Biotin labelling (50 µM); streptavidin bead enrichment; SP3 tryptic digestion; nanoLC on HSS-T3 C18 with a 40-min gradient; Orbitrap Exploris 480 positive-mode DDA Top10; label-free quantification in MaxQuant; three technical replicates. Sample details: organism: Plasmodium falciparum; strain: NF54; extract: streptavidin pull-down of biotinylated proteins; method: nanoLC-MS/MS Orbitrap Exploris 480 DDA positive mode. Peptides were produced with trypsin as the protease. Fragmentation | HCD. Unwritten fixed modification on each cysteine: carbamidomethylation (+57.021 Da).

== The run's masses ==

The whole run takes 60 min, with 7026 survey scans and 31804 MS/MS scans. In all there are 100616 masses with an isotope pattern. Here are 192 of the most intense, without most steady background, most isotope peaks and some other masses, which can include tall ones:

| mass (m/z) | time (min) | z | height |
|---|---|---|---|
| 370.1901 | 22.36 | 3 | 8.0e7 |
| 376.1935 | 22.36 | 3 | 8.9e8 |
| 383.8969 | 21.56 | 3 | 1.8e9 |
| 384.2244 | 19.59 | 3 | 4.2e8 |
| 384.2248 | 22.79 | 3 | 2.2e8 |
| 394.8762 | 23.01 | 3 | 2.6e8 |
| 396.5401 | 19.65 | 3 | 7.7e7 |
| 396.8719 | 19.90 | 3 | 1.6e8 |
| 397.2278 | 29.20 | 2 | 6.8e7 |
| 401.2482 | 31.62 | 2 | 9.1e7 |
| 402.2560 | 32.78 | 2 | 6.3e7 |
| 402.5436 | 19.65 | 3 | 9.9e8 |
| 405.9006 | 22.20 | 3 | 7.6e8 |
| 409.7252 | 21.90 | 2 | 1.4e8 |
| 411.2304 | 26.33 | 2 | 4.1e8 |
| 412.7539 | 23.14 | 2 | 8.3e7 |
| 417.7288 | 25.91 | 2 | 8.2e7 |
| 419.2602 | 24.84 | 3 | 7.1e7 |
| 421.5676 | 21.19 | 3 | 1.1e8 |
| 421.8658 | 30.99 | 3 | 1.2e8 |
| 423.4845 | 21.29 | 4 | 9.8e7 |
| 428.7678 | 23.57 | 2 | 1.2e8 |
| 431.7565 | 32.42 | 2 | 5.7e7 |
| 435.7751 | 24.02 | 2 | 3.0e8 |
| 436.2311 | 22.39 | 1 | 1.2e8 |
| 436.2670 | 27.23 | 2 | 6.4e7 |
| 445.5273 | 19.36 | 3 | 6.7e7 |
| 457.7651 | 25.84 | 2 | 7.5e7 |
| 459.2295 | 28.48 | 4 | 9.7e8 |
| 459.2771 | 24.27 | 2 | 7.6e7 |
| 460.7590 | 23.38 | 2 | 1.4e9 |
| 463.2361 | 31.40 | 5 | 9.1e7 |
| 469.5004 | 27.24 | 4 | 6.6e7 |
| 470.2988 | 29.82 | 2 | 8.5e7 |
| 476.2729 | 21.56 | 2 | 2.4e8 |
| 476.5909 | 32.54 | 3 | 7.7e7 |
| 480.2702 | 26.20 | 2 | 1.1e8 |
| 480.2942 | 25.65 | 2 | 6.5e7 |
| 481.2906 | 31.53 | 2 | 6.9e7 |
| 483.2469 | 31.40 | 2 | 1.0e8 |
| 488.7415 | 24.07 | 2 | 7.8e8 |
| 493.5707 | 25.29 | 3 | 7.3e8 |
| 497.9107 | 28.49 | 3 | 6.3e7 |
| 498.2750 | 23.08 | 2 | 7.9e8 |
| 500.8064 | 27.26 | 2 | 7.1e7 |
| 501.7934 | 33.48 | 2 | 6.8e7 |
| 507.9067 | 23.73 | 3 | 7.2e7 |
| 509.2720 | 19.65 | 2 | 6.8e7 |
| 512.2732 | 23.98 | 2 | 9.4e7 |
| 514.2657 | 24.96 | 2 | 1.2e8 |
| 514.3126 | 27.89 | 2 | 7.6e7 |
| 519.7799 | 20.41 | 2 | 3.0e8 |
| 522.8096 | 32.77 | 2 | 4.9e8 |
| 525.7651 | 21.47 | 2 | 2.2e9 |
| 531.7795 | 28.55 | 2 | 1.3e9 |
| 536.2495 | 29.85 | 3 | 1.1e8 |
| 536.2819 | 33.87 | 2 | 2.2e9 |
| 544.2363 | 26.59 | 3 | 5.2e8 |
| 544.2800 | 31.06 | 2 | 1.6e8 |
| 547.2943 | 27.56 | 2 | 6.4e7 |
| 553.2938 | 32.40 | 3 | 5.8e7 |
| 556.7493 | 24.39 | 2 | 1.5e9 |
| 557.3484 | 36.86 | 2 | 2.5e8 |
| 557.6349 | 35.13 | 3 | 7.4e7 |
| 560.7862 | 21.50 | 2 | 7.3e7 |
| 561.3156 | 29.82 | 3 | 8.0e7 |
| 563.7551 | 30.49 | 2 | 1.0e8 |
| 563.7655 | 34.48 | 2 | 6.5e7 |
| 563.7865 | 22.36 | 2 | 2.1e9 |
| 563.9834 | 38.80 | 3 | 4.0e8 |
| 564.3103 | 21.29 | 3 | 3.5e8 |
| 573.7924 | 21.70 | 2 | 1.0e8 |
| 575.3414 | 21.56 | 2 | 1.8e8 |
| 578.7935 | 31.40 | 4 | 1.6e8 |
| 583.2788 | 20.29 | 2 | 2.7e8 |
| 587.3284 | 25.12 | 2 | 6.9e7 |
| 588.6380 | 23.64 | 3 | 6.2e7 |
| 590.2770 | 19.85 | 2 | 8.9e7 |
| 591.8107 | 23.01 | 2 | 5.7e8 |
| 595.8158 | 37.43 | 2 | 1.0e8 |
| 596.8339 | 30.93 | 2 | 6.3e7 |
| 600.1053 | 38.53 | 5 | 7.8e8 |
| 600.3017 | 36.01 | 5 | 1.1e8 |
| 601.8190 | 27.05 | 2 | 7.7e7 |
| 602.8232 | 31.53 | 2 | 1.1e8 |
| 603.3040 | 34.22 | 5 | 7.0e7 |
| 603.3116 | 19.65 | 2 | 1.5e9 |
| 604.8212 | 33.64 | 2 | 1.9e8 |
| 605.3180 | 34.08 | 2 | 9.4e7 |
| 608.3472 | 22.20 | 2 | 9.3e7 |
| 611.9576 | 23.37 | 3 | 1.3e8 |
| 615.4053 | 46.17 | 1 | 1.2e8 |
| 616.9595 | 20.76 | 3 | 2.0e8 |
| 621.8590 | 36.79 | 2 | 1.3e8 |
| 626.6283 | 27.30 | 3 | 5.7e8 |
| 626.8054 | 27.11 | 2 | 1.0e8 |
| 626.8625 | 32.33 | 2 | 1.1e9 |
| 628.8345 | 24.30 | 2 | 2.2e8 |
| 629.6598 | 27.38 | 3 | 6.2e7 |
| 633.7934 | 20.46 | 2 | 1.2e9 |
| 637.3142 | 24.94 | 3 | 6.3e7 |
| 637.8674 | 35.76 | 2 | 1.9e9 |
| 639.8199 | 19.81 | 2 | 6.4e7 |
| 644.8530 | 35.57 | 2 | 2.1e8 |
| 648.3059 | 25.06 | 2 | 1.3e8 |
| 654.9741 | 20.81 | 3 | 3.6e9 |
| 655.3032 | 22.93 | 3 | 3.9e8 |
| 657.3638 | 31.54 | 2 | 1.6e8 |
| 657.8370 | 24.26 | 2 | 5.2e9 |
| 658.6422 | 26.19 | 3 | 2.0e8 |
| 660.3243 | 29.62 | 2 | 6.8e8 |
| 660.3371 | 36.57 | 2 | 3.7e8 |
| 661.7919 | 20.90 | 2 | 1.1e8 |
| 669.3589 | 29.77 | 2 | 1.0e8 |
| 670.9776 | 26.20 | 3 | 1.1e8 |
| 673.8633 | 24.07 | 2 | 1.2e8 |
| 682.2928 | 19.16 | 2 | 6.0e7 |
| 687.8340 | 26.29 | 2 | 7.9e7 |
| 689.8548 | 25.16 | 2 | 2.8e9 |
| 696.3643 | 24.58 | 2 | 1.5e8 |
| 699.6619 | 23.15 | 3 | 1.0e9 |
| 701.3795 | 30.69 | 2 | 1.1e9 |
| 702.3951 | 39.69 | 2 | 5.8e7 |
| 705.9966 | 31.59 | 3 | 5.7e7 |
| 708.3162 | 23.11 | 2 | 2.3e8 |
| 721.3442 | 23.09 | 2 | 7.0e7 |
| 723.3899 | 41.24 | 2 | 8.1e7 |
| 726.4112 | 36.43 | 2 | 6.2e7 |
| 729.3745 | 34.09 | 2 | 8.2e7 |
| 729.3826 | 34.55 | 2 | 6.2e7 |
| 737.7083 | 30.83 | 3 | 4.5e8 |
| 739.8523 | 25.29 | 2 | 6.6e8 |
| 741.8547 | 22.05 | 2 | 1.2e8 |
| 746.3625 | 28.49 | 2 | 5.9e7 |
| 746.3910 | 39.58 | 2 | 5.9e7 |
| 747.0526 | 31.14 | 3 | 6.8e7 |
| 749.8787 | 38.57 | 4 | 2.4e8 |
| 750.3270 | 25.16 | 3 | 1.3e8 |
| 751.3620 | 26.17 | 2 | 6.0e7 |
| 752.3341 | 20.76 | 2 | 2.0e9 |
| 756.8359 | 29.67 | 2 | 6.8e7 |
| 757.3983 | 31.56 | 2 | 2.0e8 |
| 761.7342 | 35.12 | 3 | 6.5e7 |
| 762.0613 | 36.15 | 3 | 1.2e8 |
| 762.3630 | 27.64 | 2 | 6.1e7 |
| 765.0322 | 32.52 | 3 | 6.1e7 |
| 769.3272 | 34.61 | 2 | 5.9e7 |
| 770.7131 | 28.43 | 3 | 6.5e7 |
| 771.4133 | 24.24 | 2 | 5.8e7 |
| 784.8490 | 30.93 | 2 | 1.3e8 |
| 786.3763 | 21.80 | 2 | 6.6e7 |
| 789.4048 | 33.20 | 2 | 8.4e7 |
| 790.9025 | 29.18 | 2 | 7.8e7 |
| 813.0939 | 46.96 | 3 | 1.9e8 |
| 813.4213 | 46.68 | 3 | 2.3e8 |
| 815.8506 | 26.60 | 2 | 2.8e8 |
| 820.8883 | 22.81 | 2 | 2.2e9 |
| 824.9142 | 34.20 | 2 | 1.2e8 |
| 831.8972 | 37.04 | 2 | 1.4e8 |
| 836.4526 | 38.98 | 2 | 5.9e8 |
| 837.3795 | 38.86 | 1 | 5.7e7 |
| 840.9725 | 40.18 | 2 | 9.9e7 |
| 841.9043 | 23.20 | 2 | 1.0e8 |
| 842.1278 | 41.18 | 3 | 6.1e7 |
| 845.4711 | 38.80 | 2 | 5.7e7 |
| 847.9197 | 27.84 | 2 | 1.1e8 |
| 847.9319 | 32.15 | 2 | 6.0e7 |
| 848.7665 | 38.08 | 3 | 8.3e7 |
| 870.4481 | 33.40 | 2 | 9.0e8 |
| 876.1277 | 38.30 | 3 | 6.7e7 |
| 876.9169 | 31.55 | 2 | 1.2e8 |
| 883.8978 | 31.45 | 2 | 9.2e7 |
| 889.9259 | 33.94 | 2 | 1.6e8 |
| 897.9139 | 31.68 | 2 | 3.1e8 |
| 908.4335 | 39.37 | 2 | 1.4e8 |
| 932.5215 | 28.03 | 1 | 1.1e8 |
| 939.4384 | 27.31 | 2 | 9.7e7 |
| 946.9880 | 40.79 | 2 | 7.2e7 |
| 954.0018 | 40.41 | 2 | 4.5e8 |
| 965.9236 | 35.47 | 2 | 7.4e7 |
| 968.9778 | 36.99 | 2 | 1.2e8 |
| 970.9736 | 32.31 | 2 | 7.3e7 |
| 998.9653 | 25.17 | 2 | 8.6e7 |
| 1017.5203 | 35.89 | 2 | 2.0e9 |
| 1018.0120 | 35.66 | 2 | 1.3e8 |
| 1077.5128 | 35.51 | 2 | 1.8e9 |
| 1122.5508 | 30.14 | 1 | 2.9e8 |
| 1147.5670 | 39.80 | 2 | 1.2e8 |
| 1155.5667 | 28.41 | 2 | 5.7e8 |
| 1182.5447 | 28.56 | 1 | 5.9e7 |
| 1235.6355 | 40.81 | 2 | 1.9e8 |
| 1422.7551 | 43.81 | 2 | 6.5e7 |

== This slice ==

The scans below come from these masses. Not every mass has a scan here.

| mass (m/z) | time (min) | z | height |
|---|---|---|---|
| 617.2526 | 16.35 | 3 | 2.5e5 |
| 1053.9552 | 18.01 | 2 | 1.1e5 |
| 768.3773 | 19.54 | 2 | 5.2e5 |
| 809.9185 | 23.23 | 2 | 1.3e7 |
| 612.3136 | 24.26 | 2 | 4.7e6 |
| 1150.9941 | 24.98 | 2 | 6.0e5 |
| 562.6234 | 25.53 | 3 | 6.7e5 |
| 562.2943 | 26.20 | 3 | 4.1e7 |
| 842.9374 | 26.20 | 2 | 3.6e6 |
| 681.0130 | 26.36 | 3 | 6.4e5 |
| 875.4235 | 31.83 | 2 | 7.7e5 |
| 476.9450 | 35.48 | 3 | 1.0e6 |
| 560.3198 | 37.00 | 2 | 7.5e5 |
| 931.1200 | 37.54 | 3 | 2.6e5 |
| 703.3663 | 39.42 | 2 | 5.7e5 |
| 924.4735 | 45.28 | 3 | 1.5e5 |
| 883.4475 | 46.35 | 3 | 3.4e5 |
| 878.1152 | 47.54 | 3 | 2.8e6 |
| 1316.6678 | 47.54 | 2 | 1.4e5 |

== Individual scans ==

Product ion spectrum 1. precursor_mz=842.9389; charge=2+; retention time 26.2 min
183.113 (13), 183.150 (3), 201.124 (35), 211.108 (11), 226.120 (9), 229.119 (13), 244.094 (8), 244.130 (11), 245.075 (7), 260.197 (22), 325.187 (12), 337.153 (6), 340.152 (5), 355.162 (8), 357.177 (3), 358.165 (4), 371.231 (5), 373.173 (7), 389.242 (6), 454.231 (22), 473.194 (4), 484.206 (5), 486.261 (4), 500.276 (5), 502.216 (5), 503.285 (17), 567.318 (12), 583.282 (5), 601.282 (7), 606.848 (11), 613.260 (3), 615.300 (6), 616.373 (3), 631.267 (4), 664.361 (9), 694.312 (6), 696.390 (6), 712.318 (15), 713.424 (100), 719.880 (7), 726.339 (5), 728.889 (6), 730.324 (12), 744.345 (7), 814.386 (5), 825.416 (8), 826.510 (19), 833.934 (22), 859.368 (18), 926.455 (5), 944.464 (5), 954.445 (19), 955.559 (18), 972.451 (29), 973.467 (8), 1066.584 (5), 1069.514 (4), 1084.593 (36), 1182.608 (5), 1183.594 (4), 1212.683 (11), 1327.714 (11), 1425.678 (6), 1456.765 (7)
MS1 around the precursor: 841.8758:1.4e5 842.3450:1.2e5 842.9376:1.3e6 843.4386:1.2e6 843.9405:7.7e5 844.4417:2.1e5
Assigned peaks:
260.197	y2
389.242	y3
503.285	y4
616.373	y5
713.424	y6
826.510	y7
955.559	y8
1084.593	y9
1212.683	y10
606.848	y10++
1327.714	y11
664.361	y11++
1456.765	y12
728.889	y12++
229.119	b2
358.165	b3
473.194	b4
601.282	b5
730.324	b6
859.368	b7
972.451	b8
1069.514	b9
1182.608	b10
1425.678	b12
371.231	y3-H2O
486.261	y4-NH3
696.390	y6-NH3
1066.584	y9-H2O
719.880	y12-H2O++
211.108	b2-H2O
340.152	b3-H2O
583.282	b5-H2O
712.318	b6-H2O
954.445	b8-H2O
201.124	a2
944.464	a8
833.934	parent-H2O++
244.094	int. NE
244.130	int. DK
325.187	int. PIN
355.162	int. EDK-H2O
357.177	int. INE
373.173	int. EDK
454.231	int. PINE
500.276	int. KEEI
502.216	int. EDKE
567.318	int. PINEL
Possible sequences:
* EVEDKEEIPINELK [very strong, 99%]

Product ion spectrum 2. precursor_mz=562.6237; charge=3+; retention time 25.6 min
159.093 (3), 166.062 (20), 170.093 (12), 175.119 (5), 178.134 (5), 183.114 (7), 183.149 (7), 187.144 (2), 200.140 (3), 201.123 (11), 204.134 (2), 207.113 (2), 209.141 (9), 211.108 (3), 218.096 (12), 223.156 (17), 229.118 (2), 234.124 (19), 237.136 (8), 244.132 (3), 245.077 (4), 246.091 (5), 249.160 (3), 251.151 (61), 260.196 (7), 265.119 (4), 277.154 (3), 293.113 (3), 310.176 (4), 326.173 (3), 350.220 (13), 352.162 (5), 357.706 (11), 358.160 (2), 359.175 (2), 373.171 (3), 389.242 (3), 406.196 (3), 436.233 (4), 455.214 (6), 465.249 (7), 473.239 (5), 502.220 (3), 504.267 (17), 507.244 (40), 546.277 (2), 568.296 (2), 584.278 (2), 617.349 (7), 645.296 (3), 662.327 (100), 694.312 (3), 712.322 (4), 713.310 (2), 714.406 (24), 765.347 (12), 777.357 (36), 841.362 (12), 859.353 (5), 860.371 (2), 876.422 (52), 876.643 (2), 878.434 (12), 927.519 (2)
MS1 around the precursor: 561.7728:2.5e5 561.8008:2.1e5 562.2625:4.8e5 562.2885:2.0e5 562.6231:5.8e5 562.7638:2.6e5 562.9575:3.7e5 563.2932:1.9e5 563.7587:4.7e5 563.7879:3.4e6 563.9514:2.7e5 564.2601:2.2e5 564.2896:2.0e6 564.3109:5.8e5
Compared with scan 1, this peptide measures about 0.99 Da heavier. Shared peaks include scan 1's b2, b3, y2 and y3. Shifted by that mass: scan 1's y4 to 504.267, y5 to 617.349, y6 to 714.406.
Assigned peaks:
260.196	y2
389.242	y3
504.267	y4
617.349	y5
714.406	y6
357.706	y6++
229.118	b2
358.160	b3
211.108	b2-H2O
712.322	b6-H2O
841.362	b7-H2O
201.123	a2
Possible sequences:
* EVEDKEEIPIN[Deamidated]ELK [very strong, 99%]

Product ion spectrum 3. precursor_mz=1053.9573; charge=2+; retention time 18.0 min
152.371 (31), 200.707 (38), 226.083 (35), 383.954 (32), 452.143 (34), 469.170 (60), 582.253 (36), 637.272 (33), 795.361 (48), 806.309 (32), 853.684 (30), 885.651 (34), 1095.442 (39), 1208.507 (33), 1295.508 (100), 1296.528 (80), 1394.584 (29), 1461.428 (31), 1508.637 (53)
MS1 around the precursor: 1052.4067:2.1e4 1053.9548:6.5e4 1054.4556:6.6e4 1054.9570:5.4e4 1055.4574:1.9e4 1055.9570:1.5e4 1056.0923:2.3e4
Assigned peaks:
1208.507	y10
1295.508	y11
1394.584	y12
1508.637	y13
226.083	b2-NH3
469.170	b4-NH3
582.253	b5-NH3
795.361	b7-NH3
Possible sequences:
* QNENINVSNNDNNMEETK [weak, 60%]
* other [weak, 40%]

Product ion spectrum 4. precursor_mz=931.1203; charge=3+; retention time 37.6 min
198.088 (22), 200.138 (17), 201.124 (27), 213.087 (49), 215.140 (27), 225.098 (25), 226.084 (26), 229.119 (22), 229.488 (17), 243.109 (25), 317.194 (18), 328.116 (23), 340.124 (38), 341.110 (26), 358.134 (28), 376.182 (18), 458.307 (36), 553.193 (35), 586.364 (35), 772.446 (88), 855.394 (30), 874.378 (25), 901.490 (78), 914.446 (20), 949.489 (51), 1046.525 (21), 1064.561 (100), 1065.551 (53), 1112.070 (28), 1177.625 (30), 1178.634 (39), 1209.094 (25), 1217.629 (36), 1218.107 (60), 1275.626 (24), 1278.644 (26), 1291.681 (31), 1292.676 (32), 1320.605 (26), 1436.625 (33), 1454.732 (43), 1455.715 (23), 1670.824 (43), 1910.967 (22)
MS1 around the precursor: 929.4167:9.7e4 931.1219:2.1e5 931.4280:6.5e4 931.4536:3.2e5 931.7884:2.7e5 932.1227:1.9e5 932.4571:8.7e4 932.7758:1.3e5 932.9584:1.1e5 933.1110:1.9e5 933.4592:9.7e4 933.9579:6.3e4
Assigned peaks:
458.307	y4
586.364	y5
772.446	y6
901.490	y7
1064.561	y8
1177.625	y9
1291.681	y10
1454.732	y11
1670.824	y13
1217.629	y20++
243.109	b2
358.134	b3
1046.525	y8-H2O
1209.094	y20-NH3++
225.098	b2-H2O
226.084	b2-NH3
340.124	b3-H2O
341.110	b3-NH3
553.193	b5-NH3
855.394	b15-H2O++
201.124	int. IS
213.087	int. DP
215.140	int. LT
229.119	int. DI
328.116	int. DPD
1178.634	y9 iso1
1292.676	y10 iso1
Possible sequences:
* QNDPDISLTHSEYNLYEWQAVIR [very strong, 99%]

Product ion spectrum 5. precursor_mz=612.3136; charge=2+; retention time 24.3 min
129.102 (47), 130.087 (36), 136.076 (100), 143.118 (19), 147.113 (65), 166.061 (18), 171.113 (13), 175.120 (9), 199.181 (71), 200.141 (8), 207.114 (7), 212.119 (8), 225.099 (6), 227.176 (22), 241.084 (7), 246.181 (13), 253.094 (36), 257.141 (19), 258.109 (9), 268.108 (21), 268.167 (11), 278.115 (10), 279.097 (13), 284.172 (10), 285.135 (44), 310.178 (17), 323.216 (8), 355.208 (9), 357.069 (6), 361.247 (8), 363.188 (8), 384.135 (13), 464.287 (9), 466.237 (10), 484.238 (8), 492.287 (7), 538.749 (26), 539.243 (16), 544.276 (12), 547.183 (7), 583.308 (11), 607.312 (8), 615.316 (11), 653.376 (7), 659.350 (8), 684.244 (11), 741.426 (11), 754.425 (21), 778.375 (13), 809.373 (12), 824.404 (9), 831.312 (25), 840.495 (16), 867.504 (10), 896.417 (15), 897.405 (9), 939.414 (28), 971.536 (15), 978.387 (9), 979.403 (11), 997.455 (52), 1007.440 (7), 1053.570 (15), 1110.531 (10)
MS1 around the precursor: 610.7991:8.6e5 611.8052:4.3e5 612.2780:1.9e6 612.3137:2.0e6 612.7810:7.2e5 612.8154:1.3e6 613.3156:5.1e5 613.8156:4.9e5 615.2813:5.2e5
Assigned peaks:
147.113	y1
361.247	y3
492.287	y4
607.312	y5
809.373	y7
997.455	y9
1110.531	y10
227.176	b2
129.102	y1-H2O
130.087	y1-NH3
199.181	a2
Possible sequences:
* ILTSSDDMTIK [very strong, 99%]

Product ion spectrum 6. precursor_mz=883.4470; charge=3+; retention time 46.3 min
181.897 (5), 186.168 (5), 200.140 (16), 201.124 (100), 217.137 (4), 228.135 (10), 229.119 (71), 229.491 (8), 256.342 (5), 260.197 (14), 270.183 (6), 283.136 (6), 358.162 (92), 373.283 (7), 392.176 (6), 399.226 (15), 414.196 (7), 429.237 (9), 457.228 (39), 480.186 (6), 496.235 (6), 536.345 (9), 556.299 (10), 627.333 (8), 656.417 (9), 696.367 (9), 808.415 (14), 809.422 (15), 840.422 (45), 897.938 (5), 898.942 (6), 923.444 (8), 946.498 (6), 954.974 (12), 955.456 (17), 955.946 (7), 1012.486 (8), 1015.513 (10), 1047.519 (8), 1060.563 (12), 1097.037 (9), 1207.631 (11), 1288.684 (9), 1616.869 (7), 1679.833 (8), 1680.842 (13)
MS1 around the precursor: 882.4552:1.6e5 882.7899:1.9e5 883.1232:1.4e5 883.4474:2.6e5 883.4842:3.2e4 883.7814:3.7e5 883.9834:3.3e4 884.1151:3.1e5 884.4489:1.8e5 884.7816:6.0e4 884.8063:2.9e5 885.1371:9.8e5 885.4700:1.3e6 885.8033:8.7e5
Assigned peaks:
260.197	y2
373.283	y3
536.345	y4
1060.563	y8
1288.684	y10
1679.833	y13
840.422	y13++
897.938	y14++
229.119	b2
358.162	b3
457.228	b4
556.299	b5
627.333	b6
808.415	y13-CH4SO++
201.124	a2
429.237	a4
200.140	int. IN-CO
228.135	int. IN
270.183	int. VVA
399.226	int. EVVA
1680.842	y13 iso1
Possible sequences:
* DIEVVAINDPFM[Oxidation]DLNHLCYLLK [very strong, 99%]

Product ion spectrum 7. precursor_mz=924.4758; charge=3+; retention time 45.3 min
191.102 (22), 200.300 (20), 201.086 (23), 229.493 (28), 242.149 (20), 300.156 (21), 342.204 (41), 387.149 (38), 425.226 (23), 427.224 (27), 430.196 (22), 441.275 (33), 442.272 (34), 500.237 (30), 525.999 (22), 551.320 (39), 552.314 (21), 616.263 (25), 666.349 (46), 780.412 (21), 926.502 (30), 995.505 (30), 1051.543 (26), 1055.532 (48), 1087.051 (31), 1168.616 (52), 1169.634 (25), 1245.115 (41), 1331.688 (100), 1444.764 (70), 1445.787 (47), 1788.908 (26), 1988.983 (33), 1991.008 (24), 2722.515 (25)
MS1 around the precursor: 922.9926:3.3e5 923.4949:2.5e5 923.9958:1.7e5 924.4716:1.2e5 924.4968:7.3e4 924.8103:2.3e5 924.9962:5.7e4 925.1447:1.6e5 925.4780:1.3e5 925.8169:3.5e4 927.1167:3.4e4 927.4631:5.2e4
Assigned peaks:
551.320	y4
666.349	y5
926.502	y7
1055.532	y8
1168.616	y9
1331.688	y10
1444.764	y11
1988.983	y16
1051.543	y17++
1087.051	y18++
201.086	int. EA
300.156	int. IGE
342.204	int. DIL
387.149	int. GEEA
430.196	int. LSND
Possible sequences:
* AVIGEEALSNDDILYLEFLDKFEK [strong, 90%]

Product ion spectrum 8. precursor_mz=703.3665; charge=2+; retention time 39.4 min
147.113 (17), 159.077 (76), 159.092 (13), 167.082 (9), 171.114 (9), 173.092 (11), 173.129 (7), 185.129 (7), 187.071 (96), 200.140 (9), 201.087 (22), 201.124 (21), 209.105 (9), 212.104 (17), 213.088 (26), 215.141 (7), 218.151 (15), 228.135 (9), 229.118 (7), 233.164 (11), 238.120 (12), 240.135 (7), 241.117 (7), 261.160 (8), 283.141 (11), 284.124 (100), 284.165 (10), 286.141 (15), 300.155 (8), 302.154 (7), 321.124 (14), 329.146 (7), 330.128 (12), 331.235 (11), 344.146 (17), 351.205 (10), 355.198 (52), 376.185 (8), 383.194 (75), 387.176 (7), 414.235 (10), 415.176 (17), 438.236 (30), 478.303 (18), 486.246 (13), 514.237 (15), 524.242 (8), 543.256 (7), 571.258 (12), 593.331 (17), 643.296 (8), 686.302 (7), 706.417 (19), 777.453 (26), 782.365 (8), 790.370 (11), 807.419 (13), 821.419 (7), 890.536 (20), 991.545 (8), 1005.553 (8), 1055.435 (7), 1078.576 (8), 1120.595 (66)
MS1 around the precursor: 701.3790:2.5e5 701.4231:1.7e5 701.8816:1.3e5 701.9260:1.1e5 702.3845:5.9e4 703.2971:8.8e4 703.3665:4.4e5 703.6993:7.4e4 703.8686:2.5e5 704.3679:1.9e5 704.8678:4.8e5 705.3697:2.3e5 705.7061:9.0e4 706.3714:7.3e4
Assigned peaks: no ion series assigned
Possible sequences: unassigned

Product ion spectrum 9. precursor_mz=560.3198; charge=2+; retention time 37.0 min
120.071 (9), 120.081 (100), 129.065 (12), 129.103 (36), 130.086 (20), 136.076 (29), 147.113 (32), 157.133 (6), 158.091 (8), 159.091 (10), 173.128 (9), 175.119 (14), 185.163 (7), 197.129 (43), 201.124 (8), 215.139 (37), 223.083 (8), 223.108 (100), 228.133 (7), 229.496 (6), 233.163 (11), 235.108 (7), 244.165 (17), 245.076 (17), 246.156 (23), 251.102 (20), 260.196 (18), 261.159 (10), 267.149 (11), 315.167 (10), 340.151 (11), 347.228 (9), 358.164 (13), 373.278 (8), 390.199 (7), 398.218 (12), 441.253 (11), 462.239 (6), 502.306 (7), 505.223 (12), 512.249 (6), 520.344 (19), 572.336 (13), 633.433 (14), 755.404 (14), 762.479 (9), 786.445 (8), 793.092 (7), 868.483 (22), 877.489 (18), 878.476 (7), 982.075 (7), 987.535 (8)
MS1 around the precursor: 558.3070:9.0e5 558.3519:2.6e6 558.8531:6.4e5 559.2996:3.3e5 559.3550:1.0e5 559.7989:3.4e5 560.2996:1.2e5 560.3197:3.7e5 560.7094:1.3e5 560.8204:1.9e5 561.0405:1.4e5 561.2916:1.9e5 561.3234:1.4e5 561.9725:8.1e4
Assigned peaks:
147.113	y1
260.196	y2
373.278	y3
520.344	y4
633.433	y5
762.479	y6
877.489	y7
358.164	b3
129.103	y1-H2O
130.086	y1-NH3
340.151	b3-H2O
215.139	a2
390.199	int. EIF
120.081	immonium F
Possible sequences:
* EIDEIFILK [very strong, 99%]

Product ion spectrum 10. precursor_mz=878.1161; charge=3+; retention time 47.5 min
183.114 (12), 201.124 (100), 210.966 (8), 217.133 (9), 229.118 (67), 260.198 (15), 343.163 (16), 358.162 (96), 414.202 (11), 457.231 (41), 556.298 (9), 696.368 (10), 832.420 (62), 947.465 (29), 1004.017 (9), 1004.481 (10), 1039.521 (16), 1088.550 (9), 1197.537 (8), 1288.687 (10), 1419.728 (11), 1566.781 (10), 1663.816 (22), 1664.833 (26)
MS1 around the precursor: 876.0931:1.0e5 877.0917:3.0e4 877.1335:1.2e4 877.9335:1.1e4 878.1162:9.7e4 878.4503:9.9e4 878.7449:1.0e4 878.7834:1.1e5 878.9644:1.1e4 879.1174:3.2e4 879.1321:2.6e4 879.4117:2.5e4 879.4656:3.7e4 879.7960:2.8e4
Against scan 6, this peptide measures about 15.99 Da lighter. The peaks in common include that scan's b2, b3, b4, b5, y2 and y10. Shifted by that mass, divided by the ion's charge: scan 6's y13 to 1663.816, y13++ to 832.420.
Assigned peaks:
260.198	y2
696.368	y5
1288.687	y10
1419.728	y11
1566.781	y12
1663.816	y13
832.420	y13++
1088.550	y18++
229.118	b2
358.162	b3
457.231	b4
556.298	b5
201.124	a2
343.163	int. IND
414.202	int. AIND
1664.833	y13 iso1
Possible sequences:
* DIEVVAINDPFMDLNHLCYLLK [strong, 90%]

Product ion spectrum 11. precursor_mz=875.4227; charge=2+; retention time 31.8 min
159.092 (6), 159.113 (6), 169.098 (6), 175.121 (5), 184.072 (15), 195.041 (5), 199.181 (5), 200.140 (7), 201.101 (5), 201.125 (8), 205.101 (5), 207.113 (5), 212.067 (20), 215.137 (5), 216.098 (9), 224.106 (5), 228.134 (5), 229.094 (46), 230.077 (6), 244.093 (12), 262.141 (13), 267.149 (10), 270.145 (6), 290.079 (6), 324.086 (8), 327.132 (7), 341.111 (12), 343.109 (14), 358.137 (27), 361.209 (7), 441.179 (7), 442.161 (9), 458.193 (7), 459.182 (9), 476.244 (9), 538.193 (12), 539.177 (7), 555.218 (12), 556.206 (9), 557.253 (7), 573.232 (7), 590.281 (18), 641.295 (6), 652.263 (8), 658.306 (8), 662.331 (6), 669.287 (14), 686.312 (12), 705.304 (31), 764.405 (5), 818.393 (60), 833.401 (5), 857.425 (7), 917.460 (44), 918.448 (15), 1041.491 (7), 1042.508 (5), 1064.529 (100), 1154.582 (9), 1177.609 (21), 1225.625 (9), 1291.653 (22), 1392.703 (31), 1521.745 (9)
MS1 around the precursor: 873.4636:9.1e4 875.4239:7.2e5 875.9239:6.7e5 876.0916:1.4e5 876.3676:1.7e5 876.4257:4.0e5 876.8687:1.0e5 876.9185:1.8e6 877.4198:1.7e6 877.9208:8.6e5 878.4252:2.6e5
Assigned peaks:
262.141	y2
361.209	y3
590.281	y5
705.304	y6
818.393	y7
917.460	y8
1064.529	y9
1177.609	y10
1291.653	y11
1392.703	y12
1521.745	y13
229.094	b2
358.137	b3
459.182	b4
573.232	b5
686.312	b6
212.067	b2-NH3
341.111	b3-NH3
441.179	b4-H2O
442.161	b4-NH3
555.218	b5-H2O
556.206	b5-NH3
669.287	b6-NH3
201.101	a2
200.140	int. NI-CO
216.098	int. TN
228.134	int. NI
230.077	int. DN
244.093	int. NE
458.193	int. LDND
Possible sequences:
* NNETNIFVLDNDVDK [very strong, 99%]

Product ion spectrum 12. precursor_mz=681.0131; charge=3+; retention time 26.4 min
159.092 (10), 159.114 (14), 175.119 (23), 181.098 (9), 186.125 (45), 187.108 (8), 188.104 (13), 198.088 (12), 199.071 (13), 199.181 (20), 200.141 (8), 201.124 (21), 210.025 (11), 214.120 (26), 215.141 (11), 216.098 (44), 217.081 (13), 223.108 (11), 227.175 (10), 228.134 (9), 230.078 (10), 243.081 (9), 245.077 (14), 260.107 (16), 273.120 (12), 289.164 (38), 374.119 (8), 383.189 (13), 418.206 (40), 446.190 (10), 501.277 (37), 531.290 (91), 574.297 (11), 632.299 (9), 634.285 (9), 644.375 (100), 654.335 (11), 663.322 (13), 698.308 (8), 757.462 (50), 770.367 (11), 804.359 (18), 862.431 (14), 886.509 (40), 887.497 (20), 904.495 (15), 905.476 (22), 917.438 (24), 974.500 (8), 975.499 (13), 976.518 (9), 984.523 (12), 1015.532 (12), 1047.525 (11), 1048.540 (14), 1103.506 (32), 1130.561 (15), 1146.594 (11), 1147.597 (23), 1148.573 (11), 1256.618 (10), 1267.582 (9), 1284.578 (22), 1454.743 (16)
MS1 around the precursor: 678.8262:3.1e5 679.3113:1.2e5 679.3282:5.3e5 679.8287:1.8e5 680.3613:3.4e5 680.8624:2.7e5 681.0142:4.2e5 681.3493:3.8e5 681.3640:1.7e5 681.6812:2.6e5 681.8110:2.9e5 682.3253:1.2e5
Assigned peaks:
175.119	y1
289.164	y2
418.206	y3
531.290	y4
644.375	y5
757.462	y6
886.509	y7
1015.532	y8
1130.561	y9
1454.743	y12
216.098	b2
1284.578	b11
198.088	b2-H2O
199.071	b2-NH3
634.285	b11-NH3++
188.104	a2
199.181	int. IL-CO
200.141	int. LN-CO
217.081	int. DE-CO
227.175	int. IL
228.134	int. LN
230.078	int. ND
245.077	int. DE
374.119	int. DEE
Possible sequences:
* TNQDKPLNDEEILIENR [very strong, 99%]

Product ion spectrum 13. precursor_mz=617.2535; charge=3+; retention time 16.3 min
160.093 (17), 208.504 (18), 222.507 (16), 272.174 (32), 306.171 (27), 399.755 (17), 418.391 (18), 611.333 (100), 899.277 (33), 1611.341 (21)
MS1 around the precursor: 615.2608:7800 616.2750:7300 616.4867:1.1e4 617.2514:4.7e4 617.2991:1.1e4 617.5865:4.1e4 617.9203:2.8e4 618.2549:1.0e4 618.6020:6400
Assigned peaks:
272.174	y2
611.333	y5
306.171	y5++
899.277	b6
Possible sequences:
* YDCHYCPNEPNQPR [weak, 60%]
* other [weak, 40%]

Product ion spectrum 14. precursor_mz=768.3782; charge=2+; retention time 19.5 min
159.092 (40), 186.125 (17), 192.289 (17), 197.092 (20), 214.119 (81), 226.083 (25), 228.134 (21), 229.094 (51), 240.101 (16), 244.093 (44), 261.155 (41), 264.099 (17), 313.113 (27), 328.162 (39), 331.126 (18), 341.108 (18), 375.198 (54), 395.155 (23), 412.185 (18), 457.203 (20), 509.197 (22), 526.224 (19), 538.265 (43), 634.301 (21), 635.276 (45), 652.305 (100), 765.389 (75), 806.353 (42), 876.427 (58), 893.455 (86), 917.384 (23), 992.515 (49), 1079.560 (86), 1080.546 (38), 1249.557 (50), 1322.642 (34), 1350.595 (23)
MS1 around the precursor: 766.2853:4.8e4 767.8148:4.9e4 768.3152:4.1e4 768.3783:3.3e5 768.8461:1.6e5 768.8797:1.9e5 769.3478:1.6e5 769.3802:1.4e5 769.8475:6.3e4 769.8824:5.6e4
Assigned peaks:
261.155	y2
375.198	y3
538.265	y4
652.305	y5
765.389	y6
893.455	y7
992.515	y8
1079.560	y9
1322.642	y11
214.119	b2
328.162	b3
457.203	b4
635.276	y5-NH3
876.427	y7-NH3
197.092	b2-NH3
526.224	b5-H2O
186.125	a2
226.083	int. NE-H2O
228.134	int. VQ
229.094	int. NN
244.093	int. NE
313.113	int. NES-H2O
331.126	int. NES
Possible sequences:
* VNNESVQINYNNK [very strong, 99%]

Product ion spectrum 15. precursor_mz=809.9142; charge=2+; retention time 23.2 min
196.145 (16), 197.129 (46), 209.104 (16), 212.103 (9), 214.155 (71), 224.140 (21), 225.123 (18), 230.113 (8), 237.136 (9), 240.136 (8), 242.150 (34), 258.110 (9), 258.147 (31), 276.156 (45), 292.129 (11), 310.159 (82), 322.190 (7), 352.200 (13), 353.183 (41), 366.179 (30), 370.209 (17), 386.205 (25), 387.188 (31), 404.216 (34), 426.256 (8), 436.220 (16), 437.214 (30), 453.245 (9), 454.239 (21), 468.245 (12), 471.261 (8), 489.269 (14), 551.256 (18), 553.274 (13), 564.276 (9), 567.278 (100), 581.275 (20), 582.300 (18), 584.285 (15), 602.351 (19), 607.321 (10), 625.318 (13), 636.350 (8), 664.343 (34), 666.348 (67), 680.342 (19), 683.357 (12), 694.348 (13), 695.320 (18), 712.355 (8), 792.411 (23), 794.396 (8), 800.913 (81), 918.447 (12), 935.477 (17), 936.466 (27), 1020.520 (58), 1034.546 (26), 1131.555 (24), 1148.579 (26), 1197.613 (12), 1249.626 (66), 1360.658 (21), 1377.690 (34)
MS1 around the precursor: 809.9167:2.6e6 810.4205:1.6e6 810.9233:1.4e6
Assigned peaks:
276.156	y2
404.216	y3
567.278	y4
666.348	y5
1020.520	y6
1148.579	y7
1249.626	y8
625.318	y8++
1377.690	y9
242.150	b2
370.209	b3
471.261	b4
258.147	y2-H2O
386.205	y3-H2O
387.188	y3-NH3
1131.555	y7-NH3
1360.658	y9-NH3
680.342	y9-H2O++
224.140	b2-H2O
225.123	b2-NH3
352.200	b3-H2O
353.183	b3-NH3
453.245	b4-H2O
935.477	b6-H2O
936.466	b6-NH3
468.245	b6-H2O++
1034.546	b7-H2O
1197.613	b8-H2O
214.155	a2
800.913	parent-H2O++
212.103	int. QT-H2O
230.113	int. QT
258.110	int. QE
292.129	int. YQ
584.285	int. TQK[Biotin]
683.357	int. TQK[Biotin]V
Possible sequences:
* QLQTQK[Biotin]VYQEK [strong, 90%]

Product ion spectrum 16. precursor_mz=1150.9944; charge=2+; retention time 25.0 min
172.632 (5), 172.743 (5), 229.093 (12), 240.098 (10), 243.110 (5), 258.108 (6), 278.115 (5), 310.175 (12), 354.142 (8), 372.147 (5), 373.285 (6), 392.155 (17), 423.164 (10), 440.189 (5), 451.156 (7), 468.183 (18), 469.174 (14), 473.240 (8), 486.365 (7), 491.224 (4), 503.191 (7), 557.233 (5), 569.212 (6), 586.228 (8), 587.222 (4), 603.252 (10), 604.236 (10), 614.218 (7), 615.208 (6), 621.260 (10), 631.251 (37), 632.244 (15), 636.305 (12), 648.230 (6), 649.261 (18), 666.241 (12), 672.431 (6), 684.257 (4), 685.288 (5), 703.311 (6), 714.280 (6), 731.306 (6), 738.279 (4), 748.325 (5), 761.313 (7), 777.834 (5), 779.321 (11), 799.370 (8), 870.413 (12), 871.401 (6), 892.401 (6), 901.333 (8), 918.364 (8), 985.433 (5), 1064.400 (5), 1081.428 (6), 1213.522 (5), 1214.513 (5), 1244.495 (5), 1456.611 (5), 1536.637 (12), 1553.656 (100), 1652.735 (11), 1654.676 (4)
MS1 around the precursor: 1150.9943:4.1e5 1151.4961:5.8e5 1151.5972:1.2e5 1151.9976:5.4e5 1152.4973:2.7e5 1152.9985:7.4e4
Assigned peaks:
310.175	y2
473.240	y3
636.305	y4
799.370	y5
870.413	y6
985.433	y7
1213.522	y9
1456.611	y11
1553.656	y12
1652.735	y13
258.108	b2
372.147	b3
649.261	b5
748.325	b6
1536.637	y12-NH3
240.098	b2-H2O
354.142	b3-H2O
468.183	b4-H2O
469.174	b4-NH3
631.251	b5-H2O
731.306	b6-NH3
621.260	a5
229.093	int. NN
243.110	int. QN
278.115	int. NY
392.155	int. NNY
491.224	int. NNYV
684.257	int. PNENND
Possible sequences:
* EQNNYVPNENNDAYYYYK [very strong, 99%]

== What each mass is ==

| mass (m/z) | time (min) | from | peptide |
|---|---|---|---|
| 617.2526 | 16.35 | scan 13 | YDCHYCPNEPNQPR (uncertain) |
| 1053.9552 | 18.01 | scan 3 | QNENINVSNNDNNMEETK (uncertain) |
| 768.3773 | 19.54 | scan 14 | VNNESVQINYNNK |
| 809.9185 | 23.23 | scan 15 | QLQTQK[Biotin]VYQEK |
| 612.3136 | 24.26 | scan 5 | ILTSSDDMTIK |
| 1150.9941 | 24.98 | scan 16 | EQNNYVPNENNDAYYYYK |
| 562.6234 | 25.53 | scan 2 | EVEDKEEIPIN[Deamidated]ELK |
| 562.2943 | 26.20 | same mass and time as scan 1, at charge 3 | EVEDKEEIPINELK |
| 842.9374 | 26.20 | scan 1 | EVEDKEEIPINELK |
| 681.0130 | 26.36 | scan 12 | TNQDKPLNDEEILIENR |
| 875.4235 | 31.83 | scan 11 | NNETNIFVLDNDVDK |
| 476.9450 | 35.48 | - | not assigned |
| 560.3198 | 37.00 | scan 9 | EIDEIFILK |
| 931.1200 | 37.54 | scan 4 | QNDPDISLTHSEYNLYEWQAVIR |
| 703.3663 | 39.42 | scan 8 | not assigned |
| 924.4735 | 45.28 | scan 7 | AVIGEEALSNDDILYLEFLDKFEK |
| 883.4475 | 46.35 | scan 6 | DIEVVAINDPFM[Oxidation]DLNHLCYLLK |
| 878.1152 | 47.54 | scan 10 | DIEVVAINDPFMDLNHLCYLLK |
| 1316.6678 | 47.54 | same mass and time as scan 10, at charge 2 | DIEVVAINDPFMDLNHLCYLLK |